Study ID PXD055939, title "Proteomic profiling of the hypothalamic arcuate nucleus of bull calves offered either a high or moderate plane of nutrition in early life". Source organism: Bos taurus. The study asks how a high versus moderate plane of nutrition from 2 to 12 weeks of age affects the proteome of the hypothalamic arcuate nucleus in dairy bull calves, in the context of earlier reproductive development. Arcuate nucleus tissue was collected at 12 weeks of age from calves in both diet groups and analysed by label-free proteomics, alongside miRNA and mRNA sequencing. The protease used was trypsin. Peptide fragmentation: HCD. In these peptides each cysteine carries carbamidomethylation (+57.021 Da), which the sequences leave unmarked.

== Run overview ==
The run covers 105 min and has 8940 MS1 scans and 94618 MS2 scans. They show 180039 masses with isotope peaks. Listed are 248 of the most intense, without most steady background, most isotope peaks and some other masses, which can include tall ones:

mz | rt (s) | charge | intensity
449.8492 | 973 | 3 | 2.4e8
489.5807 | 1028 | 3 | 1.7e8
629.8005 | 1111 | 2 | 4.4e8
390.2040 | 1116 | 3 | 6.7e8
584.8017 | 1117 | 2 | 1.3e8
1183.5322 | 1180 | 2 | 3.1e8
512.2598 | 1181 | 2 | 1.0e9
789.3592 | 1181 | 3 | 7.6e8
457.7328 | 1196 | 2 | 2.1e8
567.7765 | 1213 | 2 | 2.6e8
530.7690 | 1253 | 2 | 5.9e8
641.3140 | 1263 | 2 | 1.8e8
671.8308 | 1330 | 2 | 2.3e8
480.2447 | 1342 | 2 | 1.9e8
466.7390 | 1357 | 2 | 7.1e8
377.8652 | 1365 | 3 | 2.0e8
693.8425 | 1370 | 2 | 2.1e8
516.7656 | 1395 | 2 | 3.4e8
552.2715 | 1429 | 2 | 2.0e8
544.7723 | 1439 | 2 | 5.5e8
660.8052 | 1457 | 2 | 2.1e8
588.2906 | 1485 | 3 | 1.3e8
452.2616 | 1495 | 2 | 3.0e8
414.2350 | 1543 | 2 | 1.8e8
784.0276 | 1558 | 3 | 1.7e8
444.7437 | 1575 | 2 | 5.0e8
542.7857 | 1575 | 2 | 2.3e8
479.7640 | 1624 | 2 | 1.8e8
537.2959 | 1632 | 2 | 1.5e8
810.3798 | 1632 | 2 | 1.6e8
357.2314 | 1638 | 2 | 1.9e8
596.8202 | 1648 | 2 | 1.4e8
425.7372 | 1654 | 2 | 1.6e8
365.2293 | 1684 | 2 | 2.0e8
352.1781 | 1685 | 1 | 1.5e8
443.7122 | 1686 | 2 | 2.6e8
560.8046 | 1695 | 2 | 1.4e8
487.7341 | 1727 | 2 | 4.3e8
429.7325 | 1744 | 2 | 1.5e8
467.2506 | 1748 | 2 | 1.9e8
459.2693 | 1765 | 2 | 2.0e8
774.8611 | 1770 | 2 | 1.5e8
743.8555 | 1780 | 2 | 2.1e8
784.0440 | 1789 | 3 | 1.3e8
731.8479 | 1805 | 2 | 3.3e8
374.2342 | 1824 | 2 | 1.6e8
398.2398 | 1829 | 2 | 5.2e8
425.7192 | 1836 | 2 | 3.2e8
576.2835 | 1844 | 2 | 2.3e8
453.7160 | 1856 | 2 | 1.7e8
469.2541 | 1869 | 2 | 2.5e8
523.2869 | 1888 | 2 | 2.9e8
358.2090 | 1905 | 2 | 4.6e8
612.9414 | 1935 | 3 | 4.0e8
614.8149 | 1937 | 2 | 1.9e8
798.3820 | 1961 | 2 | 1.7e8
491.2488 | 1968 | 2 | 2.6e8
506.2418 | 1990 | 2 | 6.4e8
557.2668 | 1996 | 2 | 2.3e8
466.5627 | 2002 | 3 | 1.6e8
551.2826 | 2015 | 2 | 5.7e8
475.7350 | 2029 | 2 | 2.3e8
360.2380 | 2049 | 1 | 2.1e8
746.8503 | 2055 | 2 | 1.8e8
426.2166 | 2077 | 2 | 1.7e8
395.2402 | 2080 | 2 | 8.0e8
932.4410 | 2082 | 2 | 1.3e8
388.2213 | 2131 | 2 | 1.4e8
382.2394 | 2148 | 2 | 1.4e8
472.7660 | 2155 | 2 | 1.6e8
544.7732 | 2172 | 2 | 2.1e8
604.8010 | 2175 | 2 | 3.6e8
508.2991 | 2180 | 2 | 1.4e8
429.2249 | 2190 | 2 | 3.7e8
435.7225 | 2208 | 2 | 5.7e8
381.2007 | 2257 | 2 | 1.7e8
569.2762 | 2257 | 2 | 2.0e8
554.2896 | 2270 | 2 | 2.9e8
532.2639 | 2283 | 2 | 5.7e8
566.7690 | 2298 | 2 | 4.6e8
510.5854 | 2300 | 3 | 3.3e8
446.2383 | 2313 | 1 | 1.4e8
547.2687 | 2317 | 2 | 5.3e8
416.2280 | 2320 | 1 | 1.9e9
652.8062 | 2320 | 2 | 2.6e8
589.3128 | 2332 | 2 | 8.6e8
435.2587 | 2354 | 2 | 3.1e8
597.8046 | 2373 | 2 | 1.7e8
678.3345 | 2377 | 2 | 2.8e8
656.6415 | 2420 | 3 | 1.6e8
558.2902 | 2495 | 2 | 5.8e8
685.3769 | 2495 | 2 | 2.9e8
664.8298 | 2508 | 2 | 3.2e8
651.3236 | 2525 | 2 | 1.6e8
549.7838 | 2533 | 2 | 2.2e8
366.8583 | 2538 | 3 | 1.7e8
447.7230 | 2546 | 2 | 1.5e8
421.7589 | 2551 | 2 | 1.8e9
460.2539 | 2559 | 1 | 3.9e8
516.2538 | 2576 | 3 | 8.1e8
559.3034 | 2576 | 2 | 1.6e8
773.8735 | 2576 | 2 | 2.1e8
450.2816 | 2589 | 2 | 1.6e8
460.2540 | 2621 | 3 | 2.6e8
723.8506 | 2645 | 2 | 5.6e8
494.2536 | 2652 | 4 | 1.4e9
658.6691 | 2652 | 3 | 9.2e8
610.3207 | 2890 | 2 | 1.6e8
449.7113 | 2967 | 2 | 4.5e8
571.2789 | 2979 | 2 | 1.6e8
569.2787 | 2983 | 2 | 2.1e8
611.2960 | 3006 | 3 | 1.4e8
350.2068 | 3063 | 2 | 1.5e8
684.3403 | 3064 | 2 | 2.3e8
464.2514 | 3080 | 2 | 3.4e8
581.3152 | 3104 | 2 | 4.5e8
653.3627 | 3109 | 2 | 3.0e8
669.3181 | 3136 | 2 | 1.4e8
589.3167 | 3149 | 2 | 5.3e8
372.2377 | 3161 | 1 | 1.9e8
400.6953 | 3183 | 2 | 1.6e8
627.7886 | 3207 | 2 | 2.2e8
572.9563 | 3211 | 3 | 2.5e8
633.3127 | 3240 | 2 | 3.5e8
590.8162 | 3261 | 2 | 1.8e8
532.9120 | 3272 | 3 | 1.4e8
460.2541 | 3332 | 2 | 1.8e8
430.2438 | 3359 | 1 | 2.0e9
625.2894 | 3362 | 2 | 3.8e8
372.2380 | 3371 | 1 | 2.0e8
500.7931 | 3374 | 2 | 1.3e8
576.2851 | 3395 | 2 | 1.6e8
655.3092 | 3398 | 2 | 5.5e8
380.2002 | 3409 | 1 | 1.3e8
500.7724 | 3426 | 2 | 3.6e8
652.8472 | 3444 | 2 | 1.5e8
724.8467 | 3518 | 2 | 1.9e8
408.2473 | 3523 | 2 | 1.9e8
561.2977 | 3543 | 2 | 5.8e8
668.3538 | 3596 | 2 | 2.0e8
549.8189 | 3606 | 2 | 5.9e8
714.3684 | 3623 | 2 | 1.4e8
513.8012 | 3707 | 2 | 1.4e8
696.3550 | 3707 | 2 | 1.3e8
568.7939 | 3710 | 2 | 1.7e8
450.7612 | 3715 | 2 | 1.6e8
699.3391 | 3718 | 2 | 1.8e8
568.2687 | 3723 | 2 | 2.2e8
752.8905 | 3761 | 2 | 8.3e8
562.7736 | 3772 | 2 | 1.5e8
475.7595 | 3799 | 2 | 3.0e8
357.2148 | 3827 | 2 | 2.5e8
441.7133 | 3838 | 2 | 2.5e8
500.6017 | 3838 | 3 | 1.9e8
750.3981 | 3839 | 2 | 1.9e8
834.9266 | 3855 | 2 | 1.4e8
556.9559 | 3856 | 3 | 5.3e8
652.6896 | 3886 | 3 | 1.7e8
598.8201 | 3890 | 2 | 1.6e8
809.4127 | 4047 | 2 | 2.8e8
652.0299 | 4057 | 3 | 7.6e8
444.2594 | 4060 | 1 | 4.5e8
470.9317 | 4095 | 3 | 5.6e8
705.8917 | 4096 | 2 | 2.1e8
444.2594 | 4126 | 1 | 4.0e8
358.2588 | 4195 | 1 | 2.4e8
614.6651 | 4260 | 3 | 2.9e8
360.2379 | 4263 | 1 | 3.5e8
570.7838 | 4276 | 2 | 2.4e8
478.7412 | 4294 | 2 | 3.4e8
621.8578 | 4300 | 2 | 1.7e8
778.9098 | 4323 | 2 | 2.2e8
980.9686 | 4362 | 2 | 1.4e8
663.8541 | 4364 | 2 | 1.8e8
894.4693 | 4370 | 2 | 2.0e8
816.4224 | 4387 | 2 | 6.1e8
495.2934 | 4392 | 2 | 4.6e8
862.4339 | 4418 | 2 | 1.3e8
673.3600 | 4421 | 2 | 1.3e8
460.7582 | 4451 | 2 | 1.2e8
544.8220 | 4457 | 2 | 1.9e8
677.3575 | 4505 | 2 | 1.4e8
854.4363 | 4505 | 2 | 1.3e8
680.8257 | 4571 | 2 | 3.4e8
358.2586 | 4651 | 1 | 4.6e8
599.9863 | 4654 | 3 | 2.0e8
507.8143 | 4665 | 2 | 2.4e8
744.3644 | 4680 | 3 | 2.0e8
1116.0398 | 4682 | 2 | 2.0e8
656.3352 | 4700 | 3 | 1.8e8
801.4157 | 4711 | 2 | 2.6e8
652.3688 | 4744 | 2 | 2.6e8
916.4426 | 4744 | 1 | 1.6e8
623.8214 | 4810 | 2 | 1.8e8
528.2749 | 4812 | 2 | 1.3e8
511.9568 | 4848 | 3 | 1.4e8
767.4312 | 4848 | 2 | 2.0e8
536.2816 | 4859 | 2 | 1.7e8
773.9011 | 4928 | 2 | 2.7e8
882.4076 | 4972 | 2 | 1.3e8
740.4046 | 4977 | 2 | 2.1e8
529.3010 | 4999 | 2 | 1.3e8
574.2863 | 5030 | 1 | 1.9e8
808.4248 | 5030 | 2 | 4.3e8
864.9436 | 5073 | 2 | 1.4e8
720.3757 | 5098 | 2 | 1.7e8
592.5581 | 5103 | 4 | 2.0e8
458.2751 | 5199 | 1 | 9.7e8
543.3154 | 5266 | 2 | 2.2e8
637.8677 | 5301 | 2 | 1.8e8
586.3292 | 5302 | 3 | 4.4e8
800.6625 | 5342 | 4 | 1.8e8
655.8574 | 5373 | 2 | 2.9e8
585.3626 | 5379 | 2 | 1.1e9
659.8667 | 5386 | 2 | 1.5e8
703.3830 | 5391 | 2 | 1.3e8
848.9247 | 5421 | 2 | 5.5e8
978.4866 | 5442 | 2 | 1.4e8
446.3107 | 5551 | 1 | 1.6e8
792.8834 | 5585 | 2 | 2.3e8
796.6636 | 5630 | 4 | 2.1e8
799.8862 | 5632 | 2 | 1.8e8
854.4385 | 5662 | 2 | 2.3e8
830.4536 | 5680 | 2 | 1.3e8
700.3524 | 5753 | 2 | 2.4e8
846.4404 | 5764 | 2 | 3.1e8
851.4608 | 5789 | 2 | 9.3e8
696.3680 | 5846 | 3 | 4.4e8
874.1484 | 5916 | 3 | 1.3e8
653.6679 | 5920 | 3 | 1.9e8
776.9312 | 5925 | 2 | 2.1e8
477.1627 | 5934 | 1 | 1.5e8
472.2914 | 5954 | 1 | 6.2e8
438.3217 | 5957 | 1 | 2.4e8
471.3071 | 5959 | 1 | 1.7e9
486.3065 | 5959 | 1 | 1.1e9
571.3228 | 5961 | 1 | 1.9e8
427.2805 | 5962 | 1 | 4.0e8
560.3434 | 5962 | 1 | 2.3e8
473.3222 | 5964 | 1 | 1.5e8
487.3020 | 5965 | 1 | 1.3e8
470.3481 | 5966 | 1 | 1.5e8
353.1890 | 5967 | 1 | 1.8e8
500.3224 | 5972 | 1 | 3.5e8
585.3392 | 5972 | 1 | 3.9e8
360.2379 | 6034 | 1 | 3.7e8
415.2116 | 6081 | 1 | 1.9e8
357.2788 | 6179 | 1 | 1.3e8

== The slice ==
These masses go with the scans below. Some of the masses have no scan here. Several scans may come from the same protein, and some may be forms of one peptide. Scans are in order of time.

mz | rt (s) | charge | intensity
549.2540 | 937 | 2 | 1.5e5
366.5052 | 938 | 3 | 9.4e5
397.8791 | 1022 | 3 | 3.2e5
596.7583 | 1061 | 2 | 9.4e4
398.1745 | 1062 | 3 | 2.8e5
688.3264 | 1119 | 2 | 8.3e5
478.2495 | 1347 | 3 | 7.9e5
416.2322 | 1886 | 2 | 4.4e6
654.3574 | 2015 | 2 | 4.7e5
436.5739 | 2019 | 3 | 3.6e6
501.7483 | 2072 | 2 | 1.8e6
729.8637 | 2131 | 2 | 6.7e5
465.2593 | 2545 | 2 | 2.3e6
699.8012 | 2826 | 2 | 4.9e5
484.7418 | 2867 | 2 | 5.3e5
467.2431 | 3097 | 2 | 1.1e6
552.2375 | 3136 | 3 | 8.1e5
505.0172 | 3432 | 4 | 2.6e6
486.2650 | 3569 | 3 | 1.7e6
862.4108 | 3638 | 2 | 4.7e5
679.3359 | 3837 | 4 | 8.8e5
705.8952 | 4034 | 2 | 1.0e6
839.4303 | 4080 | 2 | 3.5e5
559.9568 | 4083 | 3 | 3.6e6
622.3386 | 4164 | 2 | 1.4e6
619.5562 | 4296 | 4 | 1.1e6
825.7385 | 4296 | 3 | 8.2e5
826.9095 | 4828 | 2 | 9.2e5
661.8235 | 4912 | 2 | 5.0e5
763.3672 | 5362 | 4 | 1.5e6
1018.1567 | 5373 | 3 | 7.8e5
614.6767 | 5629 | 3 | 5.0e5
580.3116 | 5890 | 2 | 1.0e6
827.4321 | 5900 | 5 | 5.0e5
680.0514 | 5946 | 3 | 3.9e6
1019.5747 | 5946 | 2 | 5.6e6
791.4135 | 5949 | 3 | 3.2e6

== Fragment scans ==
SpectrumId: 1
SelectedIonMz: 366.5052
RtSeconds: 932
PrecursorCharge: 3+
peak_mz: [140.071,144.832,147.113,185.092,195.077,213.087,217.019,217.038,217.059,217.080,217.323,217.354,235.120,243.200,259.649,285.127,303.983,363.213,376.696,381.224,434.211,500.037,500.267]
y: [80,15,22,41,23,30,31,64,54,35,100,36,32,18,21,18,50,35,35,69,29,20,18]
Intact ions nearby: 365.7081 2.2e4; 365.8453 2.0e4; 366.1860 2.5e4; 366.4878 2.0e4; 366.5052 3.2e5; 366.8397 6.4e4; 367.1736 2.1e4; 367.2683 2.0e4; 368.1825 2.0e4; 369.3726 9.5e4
Sequences that fit: {"ETDSFHPHK": 0.99}
Annotated peaks: 147.113 -> y1, 213.087 -> b2-H2O, 259.649 -> y4²⁺, 363.213 -> y3-H2O, 376.696 -> y6²⁺, 381.224 -> y3, 434.211 -> y7²⁺

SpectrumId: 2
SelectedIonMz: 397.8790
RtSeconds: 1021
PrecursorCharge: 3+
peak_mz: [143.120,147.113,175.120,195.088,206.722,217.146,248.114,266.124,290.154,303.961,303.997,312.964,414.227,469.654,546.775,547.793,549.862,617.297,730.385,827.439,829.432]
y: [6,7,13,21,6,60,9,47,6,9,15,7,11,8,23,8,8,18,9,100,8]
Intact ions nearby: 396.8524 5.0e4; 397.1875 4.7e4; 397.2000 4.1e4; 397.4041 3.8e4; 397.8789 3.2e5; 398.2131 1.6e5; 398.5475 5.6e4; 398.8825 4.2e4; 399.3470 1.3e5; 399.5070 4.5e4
Sequences that fit: {"VAGHPLAQNER": 0.90}
Annotated peaks: 143.120 -> a2, 175.120 -> y1, 195.088 -> internal GH, 266.124 -> internal AGH, 414.227 -> y7²⁺, 546.775 -> y10²⁺, 617.297 -> y5, 730.385 -> y6, 827.439 -> y7

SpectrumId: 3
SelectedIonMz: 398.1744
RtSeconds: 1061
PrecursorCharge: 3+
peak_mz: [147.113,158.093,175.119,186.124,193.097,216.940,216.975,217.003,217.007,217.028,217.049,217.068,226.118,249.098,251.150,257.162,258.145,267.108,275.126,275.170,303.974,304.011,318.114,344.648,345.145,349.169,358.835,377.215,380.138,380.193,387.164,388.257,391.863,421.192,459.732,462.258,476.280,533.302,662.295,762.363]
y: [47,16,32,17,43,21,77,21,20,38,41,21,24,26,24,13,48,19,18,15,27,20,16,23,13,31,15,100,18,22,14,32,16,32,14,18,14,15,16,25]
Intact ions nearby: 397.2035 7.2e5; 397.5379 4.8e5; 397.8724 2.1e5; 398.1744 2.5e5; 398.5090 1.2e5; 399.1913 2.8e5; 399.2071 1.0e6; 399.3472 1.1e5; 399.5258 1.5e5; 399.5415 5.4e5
Sequences that fit: {"EHMM(+15.99)DGVTTR": 0.95, "EHM(+15.99)MDGVTTR": 0.05}
Annotated peaks for the leading candidate: 158.093 -> y1-NH3, 175.119 -> y1, 249.098 -> b2-H2O, 258.145 -> y5-H2O²⁺, 267.108 -> b2, 377.215 -> y3, 380.138 -> b3-H2O, 476.280 -> y4, 533.302 -> y5

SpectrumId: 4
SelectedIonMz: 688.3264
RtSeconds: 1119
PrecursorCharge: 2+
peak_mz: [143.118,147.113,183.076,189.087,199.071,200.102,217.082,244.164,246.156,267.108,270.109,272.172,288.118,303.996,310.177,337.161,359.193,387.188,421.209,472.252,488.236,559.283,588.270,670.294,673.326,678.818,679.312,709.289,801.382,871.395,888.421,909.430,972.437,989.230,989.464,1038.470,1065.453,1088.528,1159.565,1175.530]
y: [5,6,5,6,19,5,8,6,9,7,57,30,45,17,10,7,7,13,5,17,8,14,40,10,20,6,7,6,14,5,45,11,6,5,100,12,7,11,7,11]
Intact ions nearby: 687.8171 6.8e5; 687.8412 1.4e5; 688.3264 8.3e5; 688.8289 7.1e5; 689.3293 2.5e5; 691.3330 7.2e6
Sequences that fit: {"DTAVTSQNSPEAR": 0.99}
Annotated peaks: 189.087 -> a2, 199.071 -> b2-H2O, 217.082 -> b2, 246.156 -> y2, 270.109 -> b3-H2O, 288.118 -> b3, 337.161 -> y6²⁺, 359.193 -> a4, 387.188 -> b4, 472.252 -> y4, 488.236 -> b5, 559.283 -> y5, 673.326 -> y6, 679.312 -> prec-H2O²⁺, 801.382 -> y7, 871.395 -> y8-NH3, 888.421 -> y8, 972.437 -> y9-NH3, 989.464 -> y9, 1088.528 -> y10, 1159.565 -> y11

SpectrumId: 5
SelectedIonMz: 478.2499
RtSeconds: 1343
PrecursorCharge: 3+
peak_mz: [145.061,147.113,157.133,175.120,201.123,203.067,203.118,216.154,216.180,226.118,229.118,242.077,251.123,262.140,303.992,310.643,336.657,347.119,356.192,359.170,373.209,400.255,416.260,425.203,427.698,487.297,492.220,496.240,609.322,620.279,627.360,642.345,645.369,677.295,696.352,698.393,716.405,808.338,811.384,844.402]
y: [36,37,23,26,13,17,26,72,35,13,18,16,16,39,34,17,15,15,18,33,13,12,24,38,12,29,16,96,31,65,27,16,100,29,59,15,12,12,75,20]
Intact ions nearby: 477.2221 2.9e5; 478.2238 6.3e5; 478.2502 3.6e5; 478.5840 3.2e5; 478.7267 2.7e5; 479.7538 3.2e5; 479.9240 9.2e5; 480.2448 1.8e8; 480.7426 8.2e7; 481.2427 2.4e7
Sequences that fit: {"AGPHEQPAGTALQR": 0.99}
Annotated peaks: 175.120 -> y1, 226.118 -> b3, 310.643 -> b6²⁺, 359.170 -> b7²⁺, 416.260 -> y3, 487.297 -> y4, 492.220 -> b5, 620.279 -> b6, 627.360 -> y6-H2O, 645.369 -> y6, 698.393 -> y7-H2O, 716.405 -> y7
Probably mixed in: GSDSIAYDK (2+, m/z 478.22): 145.061 -> b2, 147.113 -> y1, 262.140 -> y2, 347.119 -> b4, 425.203 -> y3, 496.240 -> y4, 609.322 -> y5, 696.352 -> y6, 811.384 -> y7

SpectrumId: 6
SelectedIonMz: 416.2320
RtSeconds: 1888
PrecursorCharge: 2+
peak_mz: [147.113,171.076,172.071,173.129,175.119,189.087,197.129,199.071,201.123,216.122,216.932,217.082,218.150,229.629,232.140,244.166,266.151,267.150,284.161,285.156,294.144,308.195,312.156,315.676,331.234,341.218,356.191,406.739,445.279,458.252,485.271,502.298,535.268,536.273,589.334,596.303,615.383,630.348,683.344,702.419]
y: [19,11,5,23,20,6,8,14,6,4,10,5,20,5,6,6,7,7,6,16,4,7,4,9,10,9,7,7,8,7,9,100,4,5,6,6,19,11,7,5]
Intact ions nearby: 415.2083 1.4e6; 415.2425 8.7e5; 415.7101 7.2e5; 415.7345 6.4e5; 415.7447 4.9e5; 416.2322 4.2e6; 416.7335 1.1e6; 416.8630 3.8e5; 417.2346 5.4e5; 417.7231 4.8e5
Sequences that fit: {"ESIGNLAK": 0.99}
Annotated peaks: 147.113 -> y1, 172.071 -> internal GN, 189.087 -> a2, 199.071 -> b2-H2O, 201.123 -> y2-NH3, 217.082 -> b2, 218.150 -> y2, 285.156 -> internal IGN, 308.195 -> y6²⁺, 312.156 -> b3-H2O, 331.234 -> y3, 356.191 -> internal GNLA, 445.279 -> y4, 485.271 -> y5-NH3, 502.298 -> y5, 596.303 -> b6-H2O, 615.383 -> y6, 702.419 -> y7

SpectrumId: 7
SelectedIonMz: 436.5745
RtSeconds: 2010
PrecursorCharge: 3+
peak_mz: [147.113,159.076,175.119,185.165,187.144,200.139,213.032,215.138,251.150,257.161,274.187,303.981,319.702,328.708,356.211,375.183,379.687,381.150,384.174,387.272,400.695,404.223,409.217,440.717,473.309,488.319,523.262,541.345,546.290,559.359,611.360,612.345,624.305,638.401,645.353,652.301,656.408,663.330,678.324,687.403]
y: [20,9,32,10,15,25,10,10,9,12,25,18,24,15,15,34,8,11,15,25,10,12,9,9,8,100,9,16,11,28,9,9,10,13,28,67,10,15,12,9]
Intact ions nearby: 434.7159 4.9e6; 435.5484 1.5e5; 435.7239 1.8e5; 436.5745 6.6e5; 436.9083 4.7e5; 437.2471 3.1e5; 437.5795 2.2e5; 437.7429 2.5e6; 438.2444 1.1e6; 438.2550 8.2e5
Sequences that fit: {"ASLHGGEPATIVR": 0.99}
Annotated peaks: 159.076 -> b2, 175.119 -> y1, 187.144 -> internal TI-CO, 215.138 -> internal TI, 251.150 -> internal LH, 257.161 -> y2-NH3, 274.187 -> y2, 319.702 -> y6-H2O²⁺, 328.708 -> y6²⁺, 375.183 -> b8²⁺, 381.150 -> internal HGGE, 387.272 -> y3, 409.217 -> b4, 488.319 -> y4, 523.262 -> b6, 541.345 -> y5-H2O, 559.359 -> y5, 638.401 -> y6-H2O, 652.301 -> b7, 656.408 -> y6

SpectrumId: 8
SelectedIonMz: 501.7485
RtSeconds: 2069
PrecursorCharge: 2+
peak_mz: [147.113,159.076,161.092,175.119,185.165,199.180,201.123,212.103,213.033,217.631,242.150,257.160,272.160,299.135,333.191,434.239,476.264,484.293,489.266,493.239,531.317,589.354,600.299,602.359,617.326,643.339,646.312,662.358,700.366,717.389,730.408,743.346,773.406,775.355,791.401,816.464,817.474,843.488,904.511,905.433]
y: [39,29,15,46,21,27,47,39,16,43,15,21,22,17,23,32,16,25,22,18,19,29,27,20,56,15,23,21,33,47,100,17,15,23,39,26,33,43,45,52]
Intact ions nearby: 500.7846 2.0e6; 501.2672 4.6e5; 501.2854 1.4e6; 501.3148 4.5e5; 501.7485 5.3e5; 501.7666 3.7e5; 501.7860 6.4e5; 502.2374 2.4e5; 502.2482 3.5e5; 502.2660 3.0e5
Sequences that fit: {"PNEEVTWK": 0.99}
Annotated peaks: 147.113 -> y1, 212.103 -> b2, 333.191 -> y2, 434.239 -> y3, 493.239 -> prec-NH3²⁺, 662.358 -> y5, 791.401 -> y6, 905.433 -> y7

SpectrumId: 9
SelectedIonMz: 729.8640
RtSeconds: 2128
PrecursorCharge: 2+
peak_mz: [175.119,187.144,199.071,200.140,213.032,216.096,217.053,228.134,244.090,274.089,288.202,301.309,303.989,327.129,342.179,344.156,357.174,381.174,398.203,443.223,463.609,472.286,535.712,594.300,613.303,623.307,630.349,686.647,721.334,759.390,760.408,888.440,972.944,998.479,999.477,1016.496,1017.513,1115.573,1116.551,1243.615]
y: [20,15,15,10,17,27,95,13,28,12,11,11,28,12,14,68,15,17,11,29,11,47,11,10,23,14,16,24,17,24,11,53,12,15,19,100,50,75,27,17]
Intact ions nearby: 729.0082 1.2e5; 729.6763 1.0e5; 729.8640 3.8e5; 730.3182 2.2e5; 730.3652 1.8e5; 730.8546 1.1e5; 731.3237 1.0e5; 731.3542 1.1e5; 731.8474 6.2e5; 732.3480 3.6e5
Sequences that fit: {"TNQVQEENEVLR": 0.99}
Annotated peaks: 175.119 -> y1, 199.071 -> b2-NH3, 200.140 -> internal QV-CO, 216.096 -> b2, 228.134 -> internal QV, 244.090 -> internal EN, 288.202 -> y2, 327.129 -> b3-NH3, 342.179 -> internal NQV, 344.156 -> b3, 357.174 -> internal VQE, 443.223 -> b4, 613.303 -> y10-H2O²⁺, 630.349 -> y5, 759.390 -> y6, 888.440 -> y7, 998.479 -> y8-H2O, 999.477 -> y8-NH3, 1016.496 -> y8, 1115.573 -> y9, 1243.615 -> y10

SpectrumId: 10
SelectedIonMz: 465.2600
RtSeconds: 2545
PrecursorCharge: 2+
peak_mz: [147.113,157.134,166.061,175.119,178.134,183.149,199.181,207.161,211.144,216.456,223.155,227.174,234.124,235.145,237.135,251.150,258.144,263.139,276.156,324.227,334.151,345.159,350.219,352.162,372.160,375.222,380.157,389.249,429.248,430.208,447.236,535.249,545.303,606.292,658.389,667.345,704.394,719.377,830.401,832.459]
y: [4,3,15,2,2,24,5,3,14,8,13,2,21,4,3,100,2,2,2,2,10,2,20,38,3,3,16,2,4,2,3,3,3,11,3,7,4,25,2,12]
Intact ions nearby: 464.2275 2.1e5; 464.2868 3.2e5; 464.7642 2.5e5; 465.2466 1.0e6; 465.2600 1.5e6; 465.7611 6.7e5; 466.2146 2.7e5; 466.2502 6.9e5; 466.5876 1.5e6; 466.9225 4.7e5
Sequences that fit: {"PLIACVEK": 0.99}
Annotated peaks: 147.113 -> y1, 183.149 -> a2, 211.144 -> b2, 258.144 -> y2-H2O, 276.156 -> y2, 324.227 -> b3, 345.159 -> internal IAC, 375.222 -> y3, 535.249 -> y4, 606.292 -> y5, 719.377 -> y6, 832.459 -> y7

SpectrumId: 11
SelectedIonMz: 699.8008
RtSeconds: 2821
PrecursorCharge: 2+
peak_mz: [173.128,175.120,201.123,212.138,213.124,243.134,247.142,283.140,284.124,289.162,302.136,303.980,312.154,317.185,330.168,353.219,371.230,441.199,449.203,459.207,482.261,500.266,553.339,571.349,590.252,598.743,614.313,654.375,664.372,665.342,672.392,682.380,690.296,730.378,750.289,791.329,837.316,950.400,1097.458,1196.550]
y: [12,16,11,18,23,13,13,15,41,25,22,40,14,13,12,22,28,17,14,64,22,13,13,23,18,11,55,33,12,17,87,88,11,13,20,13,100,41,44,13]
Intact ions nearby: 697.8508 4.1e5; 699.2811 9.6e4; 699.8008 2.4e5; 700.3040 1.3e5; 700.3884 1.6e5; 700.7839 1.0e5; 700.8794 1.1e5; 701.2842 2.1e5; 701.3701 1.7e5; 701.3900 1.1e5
Sequences that fit: {"DSVFLSCGEDNR": 0.99}
Annotated peaks: 175.120 -> y1, 284.124 -> b3-H2O, 289.162 -> y2, 302.136 -> b3, 449.203 -> b4, 590.252 -> y5, 750.289 -> y6, 791.329 -> b7-H2O, 837.316 -> y7, 950.400 -> y8, 1097.458 -> y9, 1196.550 -> y10

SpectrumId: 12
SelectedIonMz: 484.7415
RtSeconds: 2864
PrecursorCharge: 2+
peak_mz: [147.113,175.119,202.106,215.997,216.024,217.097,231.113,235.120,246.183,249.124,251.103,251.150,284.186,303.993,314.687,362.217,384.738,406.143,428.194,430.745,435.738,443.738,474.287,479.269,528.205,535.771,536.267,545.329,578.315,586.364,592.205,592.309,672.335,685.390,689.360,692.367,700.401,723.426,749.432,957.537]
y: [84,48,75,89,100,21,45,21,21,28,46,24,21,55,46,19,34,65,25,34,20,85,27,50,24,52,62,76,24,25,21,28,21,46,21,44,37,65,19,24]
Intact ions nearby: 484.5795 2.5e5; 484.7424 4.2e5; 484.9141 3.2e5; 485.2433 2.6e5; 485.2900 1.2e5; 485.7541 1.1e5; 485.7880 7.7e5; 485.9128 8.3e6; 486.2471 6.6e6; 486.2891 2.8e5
Sequences that fit: {"EFM(+15.99)ADLVK": 0.99}
Annotated peaks: 147.113 -> y1, 246.183 -> y2, 249.124 -> a2, 406.143 -> b3-H2O, 474.287 -> y4, 545.329 -> y5, 592.205 -> b5-H2O, 692.367 -> y6

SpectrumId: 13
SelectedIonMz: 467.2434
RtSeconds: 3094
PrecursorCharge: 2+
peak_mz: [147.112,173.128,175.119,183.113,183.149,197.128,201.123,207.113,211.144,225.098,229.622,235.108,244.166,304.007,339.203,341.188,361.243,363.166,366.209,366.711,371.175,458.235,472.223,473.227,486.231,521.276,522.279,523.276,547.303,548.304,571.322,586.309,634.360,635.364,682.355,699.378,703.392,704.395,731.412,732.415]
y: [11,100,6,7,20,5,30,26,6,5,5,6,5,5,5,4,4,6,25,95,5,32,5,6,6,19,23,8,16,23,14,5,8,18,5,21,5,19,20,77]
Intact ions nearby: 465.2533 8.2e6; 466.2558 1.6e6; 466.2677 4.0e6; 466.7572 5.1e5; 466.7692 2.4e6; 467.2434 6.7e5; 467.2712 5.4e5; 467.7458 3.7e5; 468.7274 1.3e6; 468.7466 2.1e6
Sequences that fit: {"SFQLPGER": 0.95}
Annotated peaks: 175.119 -> y1, 207.113 -> a2, 229.622 -> y4²⁺, 235.108 -> b2, 341.188 -> y6-H2O²⁺, 363.166 -> b3, 458.235 -> y4, 571.322 -> y5, 682.355 -> y6-NH3, 699.378 -> y6

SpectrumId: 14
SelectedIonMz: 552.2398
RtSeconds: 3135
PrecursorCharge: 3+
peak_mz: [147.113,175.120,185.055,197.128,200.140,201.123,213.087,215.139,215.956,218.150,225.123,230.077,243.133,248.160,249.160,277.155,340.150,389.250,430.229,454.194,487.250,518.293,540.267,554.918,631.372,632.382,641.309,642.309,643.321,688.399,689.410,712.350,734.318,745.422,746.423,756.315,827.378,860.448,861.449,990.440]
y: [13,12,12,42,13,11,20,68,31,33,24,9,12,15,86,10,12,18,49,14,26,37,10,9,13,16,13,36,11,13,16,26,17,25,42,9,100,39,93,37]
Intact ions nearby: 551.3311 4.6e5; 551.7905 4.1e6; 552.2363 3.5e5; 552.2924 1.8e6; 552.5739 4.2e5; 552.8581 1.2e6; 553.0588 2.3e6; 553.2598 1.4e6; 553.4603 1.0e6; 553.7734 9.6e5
Sequences that fit: {"CHEFVTFSCPGADK": 0.55, "anything else": 0.45}
Annotated peaks: 147.113 -> y1, 487.250 -> y5, 734.318 -> y7, 756.315 -> b6-H2O
Probably mixed in: EIDGGLETLR (2+, m/z 551.79): 175.120 -> y1, 243.133 -> b2, 389.250 -> y3, 518.293 -> y4, 688.399 -> y6, 745.422 -> y7, 860.448 -> y8

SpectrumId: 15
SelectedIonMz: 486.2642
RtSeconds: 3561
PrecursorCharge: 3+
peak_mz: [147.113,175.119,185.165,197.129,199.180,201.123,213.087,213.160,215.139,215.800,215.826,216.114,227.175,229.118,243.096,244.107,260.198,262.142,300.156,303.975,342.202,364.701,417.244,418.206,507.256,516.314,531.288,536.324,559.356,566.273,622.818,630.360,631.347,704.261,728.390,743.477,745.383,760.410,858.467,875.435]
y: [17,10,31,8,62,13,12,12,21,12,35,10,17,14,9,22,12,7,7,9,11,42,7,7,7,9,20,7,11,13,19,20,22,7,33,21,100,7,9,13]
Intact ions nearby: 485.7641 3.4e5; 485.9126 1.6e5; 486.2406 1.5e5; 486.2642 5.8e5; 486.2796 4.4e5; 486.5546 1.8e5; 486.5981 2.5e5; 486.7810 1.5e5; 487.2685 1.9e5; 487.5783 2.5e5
Sequences that fit: {"IVIAGNHELTFDK": 0.90}
Annotated peaks: 147.113 -> y1, 185.165 -> a2, 213.160 -> b2, 262.142 -> y2, 566.273 -> y10²⁺, 622.818 -> y11²⁺
Probably mixed in: LIDVLENR (2+, m/z 486.28): 175.119 -> y1, 227.175 -> b2, 342.202 -> b3, 418.206 -> y3, 531.288 -> y4, 630.360 -> y5, 745.383 -> y6, 858.467 -> y7

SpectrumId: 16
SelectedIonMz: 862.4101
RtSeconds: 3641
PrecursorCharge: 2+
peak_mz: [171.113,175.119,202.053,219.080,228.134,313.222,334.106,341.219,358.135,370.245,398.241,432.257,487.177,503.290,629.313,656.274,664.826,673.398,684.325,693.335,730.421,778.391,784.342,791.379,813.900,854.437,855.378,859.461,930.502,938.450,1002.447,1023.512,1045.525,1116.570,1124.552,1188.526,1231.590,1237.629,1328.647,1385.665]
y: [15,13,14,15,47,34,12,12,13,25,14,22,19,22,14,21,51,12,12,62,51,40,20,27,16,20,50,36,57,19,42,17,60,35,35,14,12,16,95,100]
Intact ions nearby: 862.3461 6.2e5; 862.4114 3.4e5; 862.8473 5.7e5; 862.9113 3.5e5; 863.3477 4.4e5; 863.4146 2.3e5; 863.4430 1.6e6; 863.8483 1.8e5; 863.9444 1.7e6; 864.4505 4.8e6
Sequences that fit: {"NDQELTSDALQQSFK": 0.90}
Annotated peaks: 358.135 -> b3, 487.177 -> b4, 1023.512 -> y9, 1124.552 -> y10, 1237.629 -> y11
Probably mixed in: AM(+15.99)DSDWFAQNYM(+15.99)GR (2+, m/z 862.34): 175.119 -> y1, 219.080 -> b2, 334.106 -> b3, 784.342 -> y6, 855.378 -> y7, 1002.447 -> y8, 1188.526 -> y9

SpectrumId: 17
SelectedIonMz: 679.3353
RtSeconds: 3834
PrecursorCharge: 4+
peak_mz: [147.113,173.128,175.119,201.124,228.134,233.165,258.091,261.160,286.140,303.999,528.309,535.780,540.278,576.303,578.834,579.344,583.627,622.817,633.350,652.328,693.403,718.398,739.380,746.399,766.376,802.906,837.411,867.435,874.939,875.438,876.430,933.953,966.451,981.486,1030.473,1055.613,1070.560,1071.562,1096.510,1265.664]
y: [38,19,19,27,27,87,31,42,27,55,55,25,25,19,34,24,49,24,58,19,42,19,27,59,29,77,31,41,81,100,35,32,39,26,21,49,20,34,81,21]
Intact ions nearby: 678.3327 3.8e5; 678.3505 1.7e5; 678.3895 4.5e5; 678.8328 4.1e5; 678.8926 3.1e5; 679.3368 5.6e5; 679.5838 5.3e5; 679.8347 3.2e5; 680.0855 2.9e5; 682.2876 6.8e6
Sequences that fit: {"KPEAGGPEAEPCPEPHVEALETLTR": 0.90}
Annotated peaks: 175.119 -> y1, 540.278 -> b6, 576.303 -> y10-NH3²⁺, 583.627 -> y15³⁺, 633.350 -> y11²⁺, 746.399 -> y13²⁺, 766.376 -> b8, 837.411 -> b9, 874.939 -> y15²⁺, 875.438 -> y15²⁺ M+1, 966.451 -> b10

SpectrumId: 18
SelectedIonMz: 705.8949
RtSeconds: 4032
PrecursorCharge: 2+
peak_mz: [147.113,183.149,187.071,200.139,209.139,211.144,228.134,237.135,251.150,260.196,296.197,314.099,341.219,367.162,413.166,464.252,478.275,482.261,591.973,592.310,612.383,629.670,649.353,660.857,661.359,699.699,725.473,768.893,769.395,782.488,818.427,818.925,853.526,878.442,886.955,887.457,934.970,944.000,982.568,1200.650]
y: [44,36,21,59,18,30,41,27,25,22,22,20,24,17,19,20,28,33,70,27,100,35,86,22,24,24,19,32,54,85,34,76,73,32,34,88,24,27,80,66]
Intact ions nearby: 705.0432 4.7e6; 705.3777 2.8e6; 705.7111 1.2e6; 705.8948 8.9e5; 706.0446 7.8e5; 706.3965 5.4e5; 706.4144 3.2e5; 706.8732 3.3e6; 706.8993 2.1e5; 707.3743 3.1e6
Sequences that fit: {"LPPASEQVITDLK": 0.90}
Annotated peaks: 147.113 -> y1, 183.149 -> a2, 211.144 -> b2, 260.196 -> y2, 341.219 -> internal QVI, 592.310 -> y11-NH3²⁺, 649.353 -> y12²⁺, 1200.650 -> y11
Probably mixed in: EDSVEAGLPLQVR (2+, m/z 706.87): 612.383 -> y5, 782.488 -> y7, 853.526 -> y8, 982.568 -> y9

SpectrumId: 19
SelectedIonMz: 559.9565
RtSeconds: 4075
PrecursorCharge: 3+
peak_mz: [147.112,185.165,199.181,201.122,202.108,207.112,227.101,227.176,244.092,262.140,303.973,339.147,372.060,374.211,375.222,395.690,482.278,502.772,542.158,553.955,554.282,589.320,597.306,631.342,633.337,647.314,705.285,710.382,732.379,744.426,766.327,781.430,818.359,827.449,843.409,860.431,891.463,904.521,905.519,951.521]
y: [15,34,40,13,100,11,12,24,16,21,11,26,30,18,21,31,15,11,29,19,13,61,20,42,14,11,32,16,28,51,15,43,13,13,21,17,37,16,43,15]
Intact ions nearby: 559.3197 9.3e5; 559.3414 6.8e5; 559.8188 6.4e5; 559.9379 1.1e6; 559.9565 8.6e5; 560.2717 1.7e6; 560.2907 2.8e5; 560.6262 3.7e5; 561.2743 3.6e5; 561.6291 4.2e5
Sequences that fit: {"QDLGSPEGIALDHLGR": 0.90}
Annotated peaks: 244.092 -> b2, 482.278 -> y4, 553.955 -> prec-H2O³⁺, 554.282 -> prec-NH3³⁺, 589.320 -> y11²⁺, 597.306 -> y5, 710.382 -> y6, 766.327 -> b8-H2O, 781.430 -> y7, 951.521 -> y9

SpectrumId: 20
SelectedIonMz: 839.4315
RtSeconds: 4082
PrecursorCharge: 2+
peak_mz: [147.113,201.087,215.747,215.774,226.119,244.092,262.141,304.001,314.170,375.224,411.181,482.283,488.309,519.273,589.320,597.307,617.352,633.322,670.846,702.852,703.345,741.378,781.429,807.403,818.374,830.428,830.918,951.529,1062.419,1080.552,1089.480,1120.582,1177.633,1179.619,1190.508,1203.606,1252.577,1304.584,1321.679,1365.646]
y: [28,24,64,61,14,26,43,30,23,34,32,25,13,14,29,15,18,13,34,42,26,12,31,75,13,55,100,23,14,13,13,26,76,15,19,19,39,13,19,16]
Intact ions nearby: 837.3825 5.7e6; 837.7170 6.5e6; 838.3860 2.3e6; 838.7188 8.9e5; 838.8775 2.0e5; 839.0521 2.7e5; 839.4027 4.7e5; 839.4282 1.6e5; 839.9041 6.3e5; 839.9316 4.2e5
Same neutral mass as scan 19, in a different charge state and at about the same time. Recurring here: scan 19's b2, y4, y5, y7, y9 and y11²⁺.
Sequences that fit: {"QDLGSPEGIALDHLGR": 0.90}
Annotated peaks: 244.092 -> b2, 482.283 -> y4, 589.320 -> y11²⁺, 597.307 -> y5, 781.429 -> y7, 830.428 -> prec-H2O²⁺, 830.918 -> prec-NH3²⁺, 951.529 -> y9, 1177.633 -> y11, 1321.679 -> y13

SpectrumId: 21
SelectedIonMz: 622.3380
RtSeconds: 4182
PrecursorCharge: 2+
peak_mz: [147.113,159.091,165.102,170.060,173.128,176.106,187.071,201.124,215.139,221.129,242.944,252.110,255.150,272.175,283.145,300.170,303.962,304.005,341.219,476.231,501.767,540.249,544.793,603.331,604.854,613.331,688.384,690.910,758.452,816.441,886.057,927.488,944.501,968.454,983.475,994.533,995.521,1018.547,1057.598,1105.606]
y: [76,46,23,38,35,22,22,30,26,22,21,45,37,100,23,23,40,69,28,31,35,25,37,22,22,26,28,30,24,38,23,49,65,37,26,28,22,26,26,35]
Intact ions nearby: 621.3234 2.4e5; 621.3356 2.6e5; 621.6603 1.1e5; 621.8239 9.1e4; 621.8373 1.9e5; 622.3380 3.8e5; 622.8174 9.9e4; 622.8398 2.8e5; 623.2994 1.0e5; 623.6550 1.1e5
Sequences that fit: {"WLQQVLAEEK": 0.99}
Annotated peaks: 147.113 -> y1, 159.091 -> Imm-W, 272.175 -> a2, 300.170 -> b2, 341.219 -> internal QVL, 476.231 -> y4, 613.331 -> prec-H2O²⁺, 688.384 -> y6, 816.441 -> y7, 944.501 -> y8, 1057.598 -> y9

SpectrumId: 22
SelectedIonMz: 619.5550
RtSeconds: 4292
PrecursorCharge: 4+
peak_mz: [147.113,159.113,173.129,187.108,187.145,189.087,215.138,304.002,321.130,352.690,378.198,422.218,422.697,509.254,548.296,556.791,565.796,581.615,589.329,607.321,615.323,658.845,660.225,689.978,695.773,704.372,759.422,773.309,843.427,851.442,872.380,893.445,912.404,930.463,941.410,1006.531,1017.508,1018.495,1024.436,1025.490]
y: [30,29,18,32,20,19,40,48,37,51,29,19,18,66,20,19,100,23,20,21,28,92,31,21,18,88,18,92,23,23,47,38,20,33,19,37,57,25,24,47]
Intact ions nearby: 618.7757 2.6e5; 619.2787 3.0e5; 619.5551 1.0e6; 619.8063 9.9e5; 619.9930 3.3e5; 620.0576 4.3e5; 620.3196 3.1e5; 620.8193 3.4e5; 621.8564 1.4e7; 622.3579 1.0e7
Sequences that fit: {"YEHDDIVSTVSVLSSGTHAVSGSK": 0.99}
Annotated peaks: 147.113 -> y1, 159.113 -> internal VS-CO, 187.108 -> internal VS, 189.087 -> internal ST, 378.198 -> y4, 422.218 -> y9²⁺, 509.254 -> y11²⁺, 548.296 -> y6, 556.791 -> y12-H2O²⁺, 565.796 -> y12²⁺, 615.323 -> y13²⁺, 658.845 -> y14²⁺, 660.225 -> b5, 773.309 -> b6, 843.427 -> y9, 872.380 -> b7, 930.463 -> y10, 941.410 -> b8-H2O, 1017.508 -> y11

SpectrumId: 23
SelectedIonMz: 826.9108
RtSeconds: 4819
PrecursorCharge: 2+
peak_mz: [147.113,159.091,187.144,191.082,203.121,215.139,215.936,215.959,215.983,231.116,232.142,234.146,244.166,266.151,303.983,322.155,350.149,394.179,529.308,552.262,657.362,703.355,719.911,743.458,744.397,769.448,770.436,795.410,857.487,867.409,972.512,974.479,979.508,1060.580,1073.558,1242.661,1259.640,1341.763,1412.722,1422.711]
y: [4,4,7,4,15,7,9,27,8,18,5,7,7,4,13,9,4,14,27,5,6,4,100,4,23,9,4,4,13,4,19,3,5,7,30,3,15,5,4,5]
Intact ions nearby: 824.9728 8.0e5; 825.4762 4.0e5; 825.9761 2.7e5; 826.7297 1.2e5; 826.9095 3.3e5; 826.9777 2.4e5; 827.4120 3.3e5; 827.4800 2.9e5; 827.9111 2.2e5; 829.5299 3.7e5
Sequences that fit: {"MVYWTDISQPSIGR": 0.99}
Annotated peaks: 159.091 -> Imm-W, 203.121 -> a2, 231.116 -> b2, 232.142 -> y2, 322.155 -> internal YW-CO, 350.149 -> internal YW, 394.179 -> b3, 529.308 -> y5, 657.362 -> y6, 744.397 -> y7, 857.487 -> y8, 972.512 -> y9, 1073.558 -> y10, 1259.640 -> y11, 1422.711 -> y12

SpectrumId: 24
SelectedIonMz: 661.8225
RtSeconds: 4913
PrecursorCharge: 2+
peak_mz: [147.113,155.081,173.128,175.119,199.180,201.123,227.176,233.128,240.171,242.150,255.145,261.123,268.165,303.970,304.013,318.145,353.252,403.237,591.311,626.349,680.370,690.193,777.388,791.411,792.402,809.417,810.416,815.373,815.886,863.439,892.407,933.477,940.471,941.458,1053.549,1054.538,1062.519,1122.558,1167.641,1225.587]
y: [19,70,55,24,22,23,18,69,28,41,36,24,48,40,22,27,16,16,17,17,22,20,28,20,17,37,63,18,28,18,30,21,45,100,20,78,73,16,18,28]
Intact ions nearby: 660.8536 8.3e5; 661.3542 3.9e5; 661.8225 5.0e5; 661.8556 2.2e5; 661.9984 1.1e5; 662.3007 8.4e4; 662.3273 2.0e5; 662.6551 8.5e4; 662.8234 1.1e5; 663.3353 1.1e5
Sequences that fit: {"PYGLDWSELSR": 0.99}
Annotated peaks: 175.119 -> y1, 233.128 -> a2, 261.123 -> b2, 318.145 -> b3, 591.311 -> y5, 777.388 -> y6, 892.407 -> y7, 1062.519 -> y9, 1225.587 -> y10

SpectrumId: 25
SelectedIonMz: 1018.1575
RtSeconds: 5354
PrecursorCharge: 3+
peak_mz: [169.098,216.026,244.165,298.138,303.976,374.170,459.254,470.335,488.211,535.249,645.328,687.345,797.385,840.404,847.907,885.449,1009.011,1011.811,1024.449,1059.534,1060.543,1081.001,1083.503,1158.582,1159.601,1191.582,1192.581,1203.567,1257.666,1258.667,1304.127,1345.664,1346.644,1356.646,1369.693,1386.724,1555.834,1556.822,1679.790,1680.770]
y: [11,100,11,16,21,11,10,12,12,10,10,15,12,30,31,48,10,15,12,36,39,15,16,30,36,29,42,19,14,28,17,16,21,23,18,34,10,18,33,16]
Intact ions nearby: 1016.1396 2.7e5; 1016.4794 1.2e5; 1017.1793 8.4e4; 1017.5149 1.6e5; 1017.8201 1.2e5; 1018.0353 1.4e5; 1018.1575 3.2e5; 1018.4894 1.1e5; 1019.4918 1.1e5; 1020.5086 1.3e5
Sequences that fit: {"APEFSIFVLHACAHNPTGTDPTPEQWK at M+2": 0.60, "anything else": 0.40}
Annotated peaks: 169.098 -> b2, 298.138 -> b3, 374.170 -> internal PEF, 645.328 -> b6, 687.345 -> y5, 847.907 -> b15²⁺, 885.449 -> y7, 1011.811 -> prec-NH3³⁺, 1083.503 -> b20²⁺, 1203.567 -> y21²⁺, 1356.646 -> y12

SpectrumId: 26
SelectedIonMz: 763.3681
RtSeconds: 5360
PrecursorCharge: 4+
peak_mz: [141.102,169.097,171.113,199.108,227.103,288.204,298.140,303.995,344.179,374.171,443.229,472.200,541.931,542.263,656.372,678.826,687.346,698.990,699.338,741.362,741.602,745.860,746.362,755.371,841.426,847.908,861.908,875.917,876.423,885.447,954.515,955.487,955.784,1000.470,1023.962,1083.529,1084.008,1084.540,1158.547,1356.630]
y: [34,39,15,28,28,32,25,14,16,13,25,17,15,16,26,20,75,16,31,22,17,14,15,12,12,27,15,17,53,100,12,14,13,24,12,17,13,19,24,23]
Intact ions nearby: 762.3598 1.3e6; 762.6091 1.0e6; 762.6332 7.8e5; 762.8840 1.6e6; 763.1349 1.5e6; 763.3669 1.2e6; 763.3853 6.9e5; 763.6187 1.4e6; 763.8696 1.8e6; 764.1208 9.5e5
Sequences that fit: {"APEFSIFVLHACAHNPTGTDPTPEQWK": 0.90}
Annotated peaks: 141.102 -> a2, 169.097 -> b2, 171.113 -> internal PT-CO, 199.108 -> internal PT, 227.103 -> internal PE, 298.140 -> b3, 344.179 -> y5²⁺, 374.171 -> internal PEF, 443.229 -> y7²⁺, 542.263 -> y9-H2O²⁺, 678.826 -> y12²⁺, 687.346 -> y5, 847.908 -> b15²⁺, 885.447 -> y7, 1000.470 -> y8, 1023.962 -> y18²⁺, 1083.529 -> y9-H2O, 1084.540 -> y9-H2O M+1, 1158.547 -> y10, 1356.630 -> y12

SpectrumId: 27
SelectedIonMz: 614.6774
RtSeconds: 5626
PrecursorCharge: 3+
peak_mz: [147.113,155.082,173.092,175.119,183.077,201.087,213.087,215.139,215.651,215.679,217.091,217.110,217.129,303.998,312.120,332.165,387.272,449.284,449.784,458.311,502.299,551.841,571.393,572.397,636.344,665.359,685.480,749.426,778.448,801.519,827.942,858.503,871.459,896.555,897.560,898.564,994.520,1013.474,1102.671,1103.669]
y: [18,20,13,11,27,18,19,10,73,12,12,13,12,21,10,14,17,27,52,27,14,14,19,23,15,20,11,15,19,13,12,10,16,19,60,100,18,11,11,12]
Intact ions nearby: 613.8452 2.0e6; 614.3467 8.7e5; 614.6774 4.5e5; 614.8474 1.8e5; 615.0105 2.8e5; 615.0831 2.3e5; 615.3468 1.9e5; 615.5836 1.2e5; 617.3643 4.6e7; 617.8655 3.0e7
Sequences that fit: {"TLGHNLLVSELYNQLK": 0.90}
Annotated peaks: 147.113 -> y1, 215.139 -> b2, 502.299 -> y4, 636.344 -> b6, 665.359 -> y5, 749.426 -> b7, 778.448 -> y6, 994.520 -> y8

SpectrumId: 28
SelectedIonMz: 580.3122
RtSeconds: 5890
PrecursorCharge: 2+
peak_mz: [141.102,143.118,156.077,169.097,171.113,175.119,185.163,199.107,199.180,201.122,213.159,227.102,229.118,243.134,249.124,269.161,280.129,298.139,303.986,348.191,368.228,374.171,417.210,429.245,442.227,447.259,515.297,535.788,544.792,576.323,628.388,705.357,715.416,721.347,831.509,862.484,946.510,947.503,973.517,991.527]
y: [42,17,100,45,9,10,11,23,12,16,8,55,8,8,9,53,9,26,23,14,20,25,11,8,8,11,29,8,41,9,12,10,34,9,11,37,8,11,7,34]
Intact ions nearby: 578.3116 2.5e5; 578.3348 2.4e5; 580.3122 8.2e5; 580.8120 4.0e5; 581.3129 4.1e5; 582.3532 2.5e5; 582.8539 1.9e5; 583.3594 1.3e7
Sequences that fit: {"APEFSIFVLH": 0.99}
Annotated peaks: 141.102 -> a2, 156.077 -> y1, 169.097 -> b2, 199.107 -> internal PE-CO, 201.122 -> internal SI, 213.159 -> internal VL, 227.102 -> internal PE, 269.161 -> y2, 280.129 -> b3-H2O, 298.139 -> b3, 348.191 -> internal FSI, 368.228 -> y3, 374.171 -> internal PEF, 447.259 -> internal SIFV, 515.297 -> y4, 535.788 -> y9-H2O²⁺, 544.792 -> y9²⁺, 628.388 -> y5, 715.416 -> y6, 862.484 -> y7, 973.517 -> y8-H2O, 991.527 -> y8

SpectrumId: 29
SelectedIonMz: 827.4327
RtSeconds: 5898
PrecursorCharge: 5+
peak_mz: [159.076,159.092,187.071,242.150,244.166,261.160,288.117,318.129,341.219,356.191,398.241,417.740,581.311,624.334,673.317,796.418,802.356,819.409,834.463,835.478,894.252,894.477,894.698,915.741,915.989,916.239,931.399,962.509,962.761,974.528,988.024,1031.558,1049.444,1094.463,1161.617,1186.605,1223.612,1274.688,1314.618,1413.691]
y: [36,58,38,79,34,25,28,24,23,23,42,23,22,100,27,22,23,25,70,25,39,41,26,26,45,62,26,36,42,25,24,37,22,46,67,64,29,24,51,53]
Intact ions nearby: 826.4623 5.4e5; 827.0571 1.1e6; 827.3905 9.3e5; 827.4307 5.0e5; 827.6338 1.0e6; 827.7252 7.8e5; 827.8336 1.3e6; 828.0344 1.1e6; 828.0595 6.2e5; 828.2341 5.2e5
Sequences that fit: {"DATWSPLNHSLLTTVGWDHQVIHHILPTEPLPEPGPK": 0.60, "anything else": 0.40}
Annotated peaks: 159.076 -> a2, 159.092 -> Imm-W, 187.071 -> b2, 244.166 -> y2, 288.117 -> b3, 341.219 -> internal QVI, 398.241 -> y4, 417.740 -> y8²⁺, 581.311 -> y11²⁺, 624.334 -> y6, 834.463 -> y8, 1161.617 -> y11, 1274.688 -> y12

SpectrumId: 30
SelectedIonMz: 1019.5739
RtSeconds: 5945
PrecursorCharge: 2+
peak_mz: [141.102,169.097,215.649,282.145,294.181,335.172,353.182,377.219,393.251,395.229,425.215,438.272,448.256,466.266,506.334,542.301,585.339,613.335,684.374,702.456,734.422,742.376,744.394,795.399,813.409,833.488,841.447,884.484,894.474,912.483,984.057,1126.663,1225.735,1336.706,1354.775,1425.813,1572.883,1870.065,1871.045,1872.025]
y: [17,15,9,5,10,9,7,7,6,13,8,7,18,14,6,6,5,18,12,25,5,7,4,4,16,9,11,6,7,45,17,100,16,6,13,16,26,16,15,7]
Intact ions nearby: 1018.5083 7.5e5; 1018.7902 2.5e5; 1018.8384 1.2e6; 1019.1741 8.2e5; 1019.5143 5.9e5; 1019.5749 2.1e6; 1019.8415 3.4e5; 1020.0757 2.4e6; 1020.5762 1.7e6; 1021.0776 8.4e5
Sequences that fit: {"APPSIFAEVPQAQPVLVFK": 0.99}
Annotated peaks: 141.102 -> a2, 169.097 -> b2, 282.145 -> internal PPS, 294.181 -> y2, 335.172 -> b4-H2O, 353.182 -> b4, 393.251 -> y3, 395.229 -> internal PPSI, 425.215 -> internal PQAQ, 438.272 -> a5, 448.256 -> b5-H2O, 466.266 -> b5, 506.334 -> y4, 542.301 -> internal PPSIF, 585.339 -> a6, 613.335 -> b6, 684.374 -> b7, 702.456 -> y6, 795.399 -> b8-H2O, 813.409 -> b8, 884.484 -> a9, 894.474 -> b9-H2O, 912.483 -> b9, 984.057 -> y18²⁺, 1126.663 -> y10, 1225.735 -> y11, 1354.775 -> y12, 1425.813 -> y13, 1572.883 -> y14, 1870.065 -> y17

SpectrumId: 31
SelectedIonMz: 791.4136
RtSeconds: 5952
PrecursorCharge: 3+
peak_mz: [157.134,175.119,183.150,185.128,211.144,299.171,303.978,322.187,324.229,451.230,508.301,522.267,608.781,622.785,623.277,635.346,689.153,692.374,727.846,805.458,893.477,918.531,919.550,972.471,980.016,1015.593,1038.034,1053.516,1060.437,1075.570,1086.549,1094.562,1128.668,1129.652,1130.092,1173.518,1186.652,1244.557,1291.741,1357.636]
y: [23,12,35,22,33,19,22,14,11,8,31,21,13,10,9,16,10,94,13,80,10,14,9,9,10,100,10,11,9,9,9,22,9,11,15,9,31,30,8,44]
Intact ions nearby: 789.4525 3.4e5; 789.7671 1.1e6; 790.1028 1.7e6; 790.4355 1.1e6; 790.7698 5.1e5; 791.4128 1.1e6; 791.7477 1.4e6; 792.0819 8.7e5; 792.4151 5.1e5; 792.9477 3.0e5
Sequences that fit: {"IANDSSINHEYLPILGLAEFR": 0.99}
Annotated peaks: 157.134 -> a2, 175.119 -> y1, 183.150 -> internal LP-CO, 185.128 -> b2, 211.144 -> internal LP, 299.171 -> b3, 322.187 -> y2, 324.229 -> internal LPI, 451.230 -> y3, 508.301 -> y9²⁺, 522.267 -> y4, 622.785 -> b11²⁺, 635.346 -> y5, 692.374 -> y6, 727.846 -> b13²⁺, 805.458 -> y7, 918.531 -> y8, 980.016 -> y17²⁺, 1015.593 -> y9, 1094.562 -> y19²⁺, 1128.668 -> y10, 1244.557 -> b11, 1291.741 -> y11, 1357.636 -> b12

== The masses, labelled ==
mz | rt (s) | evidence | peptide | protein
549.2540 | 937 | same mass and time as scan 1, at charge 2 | ETDSFHPHK | NID1
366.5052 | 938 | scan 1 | ETDSFHPHK | NID1
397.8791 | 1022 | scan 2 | VAGHPLAQNER | SNX3
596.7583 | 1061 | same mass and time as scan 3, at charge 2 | EHMM(+15.99)DGVTTR (site uncertain) | PRKCA
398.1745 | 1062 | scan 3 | EHMM(+15.99)DGVTTR (site uncertain) | PRKCA
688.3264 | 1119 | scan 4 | DTAVTSQNSPEAR | TCEA1
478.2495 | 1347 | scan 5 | AGPHEQPAGTALQR | MTSS2
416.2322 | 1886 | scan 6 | ESIGNLAK | NID1
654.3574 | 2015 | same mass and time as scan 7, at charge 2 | ASLHGGEPATIVR | NID1
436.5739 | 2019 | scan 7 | ASLHGGEPATIVR | NID1
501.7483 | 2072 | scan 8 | PNEEVTWK | NDUFB1
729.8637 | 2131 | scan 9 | TNQVQEENEVLR | WDR91
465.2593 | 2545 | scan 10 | PLIACVEK | CUL4A
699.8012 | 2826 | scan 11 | DSVFLSCGEDNR | WDR77
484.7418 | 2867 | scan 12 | EFM(+15.99)ADLVK | MPPED2
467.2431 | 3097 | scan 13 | SFQLPGER | NID1
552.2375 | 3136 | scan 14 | CHEFVTFSCPGADK (uncertain) | PRKCA (or a close relative), if the peptide is right
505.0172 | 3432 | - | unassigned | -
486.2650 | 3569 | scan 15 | IVIAGNHELTFDK | MPPED2
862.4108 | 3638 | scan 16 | NDQELTSDALQQSFK | TRIP4
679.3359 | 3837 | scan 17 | KPEAGGPEAEPCPEPHVEALETLTR | WDR91
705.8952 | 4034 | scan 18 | LPPASEQVITDLK | MTSS2
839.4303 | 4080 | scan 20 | QDLGSPEGIALDHLGR | NID1
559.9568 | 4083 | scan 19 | QDLGSPEGIALDHLGR | NID1
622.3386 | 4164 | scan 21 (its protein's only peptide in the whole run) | WLQQVLAEEK | ABR (rests on one peptide)
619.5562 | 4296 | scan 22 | YEHDDIVSTVSVLSSGTHAVSGSK | WDR77
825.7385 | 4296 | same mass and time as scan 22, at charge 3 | YEHDDIVSTVSVLSSGTHAVSGSK | WDR77
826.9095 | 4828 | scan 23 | MVYWTDISQPSIGR | NID1
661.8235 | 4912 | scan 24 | PYGLDWSELSR | ASTN1
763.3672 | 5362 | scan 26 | APEFSIFVLHACAHNPTGTDPTPEQWK | GOT1
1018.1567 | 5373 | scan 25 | APEFSIFVLHACAHNPTGTDPTPEQWK at M+2 (uncertain) | GOT1, if the peptide is right
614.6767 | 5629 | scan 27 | TLGHNLLVSELYNQLK | CUL4A
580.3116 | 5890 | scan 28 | APEFSIFVLH | GOT1
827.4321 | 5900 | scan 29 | DATWSPLNHSLLTTVGWDHQVIHHILPTEPLPEPGPK (uncertain) | WDR77, if the peptide is right
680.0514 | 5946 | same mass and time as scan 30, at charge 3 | APPSIFAEVPQAQPVLVFK | GOT1
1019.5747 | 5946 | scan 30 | APPSIFAEVPQAQPVLVFK | GOT1
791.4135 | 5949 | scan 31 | IANDSSINHEYLPILGLAEFR | GOT1

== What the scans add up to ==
- Scans 1, 6, 7, 13, 19, 20 and 23: 6 peptides of Nidogen-1 (NID1, A6QNS6). These scans cover residues 244-251, 349-356, 985-1027 and 1177-1185 of its 1241 residues.
- Scans 5 and 18: 2 peptides of MTSS I-BAR domain containing 2 (MTSS2, F1MGT3). These scans cover residues 350-362 and 492-505 of its 852 residues.
- Scans 9 and 17: 2 peptides of WD repeat-containing protein 91 (WDR91, Q2HJE1). These scans cover residues 185-196 and 354-378 of its 746 residues.
- Scans 10 and 27: 2 peptides of Cullin 4A (CUL4A, A0A3Q1MNL1). These scans cover residues 229-236 and 653-668 of its 703 residues.
- Scans 11 and 22: 2 peptides of Methylosome protein WDR77 (WDR77, Q5E9I7). These scans cover residues 122-145 and 180-191 of its 342 residues. Scan 29 may belong here too.
- Scans 12 and 15: 2 peptides of Metallophosphoesterase MPPED2 (MPPED2, A5PJ77). These scans cover residues 112-132 of its 294 residues.
- Scans 26, 28, 30 and 31: 4 peptides of Aspartate aminotransferase, cytoplasmic (GOT1, P33097). These scans cover residues 2-20, 61-81 and 181-207 of its 413 residues. Scan 25 may belong here too.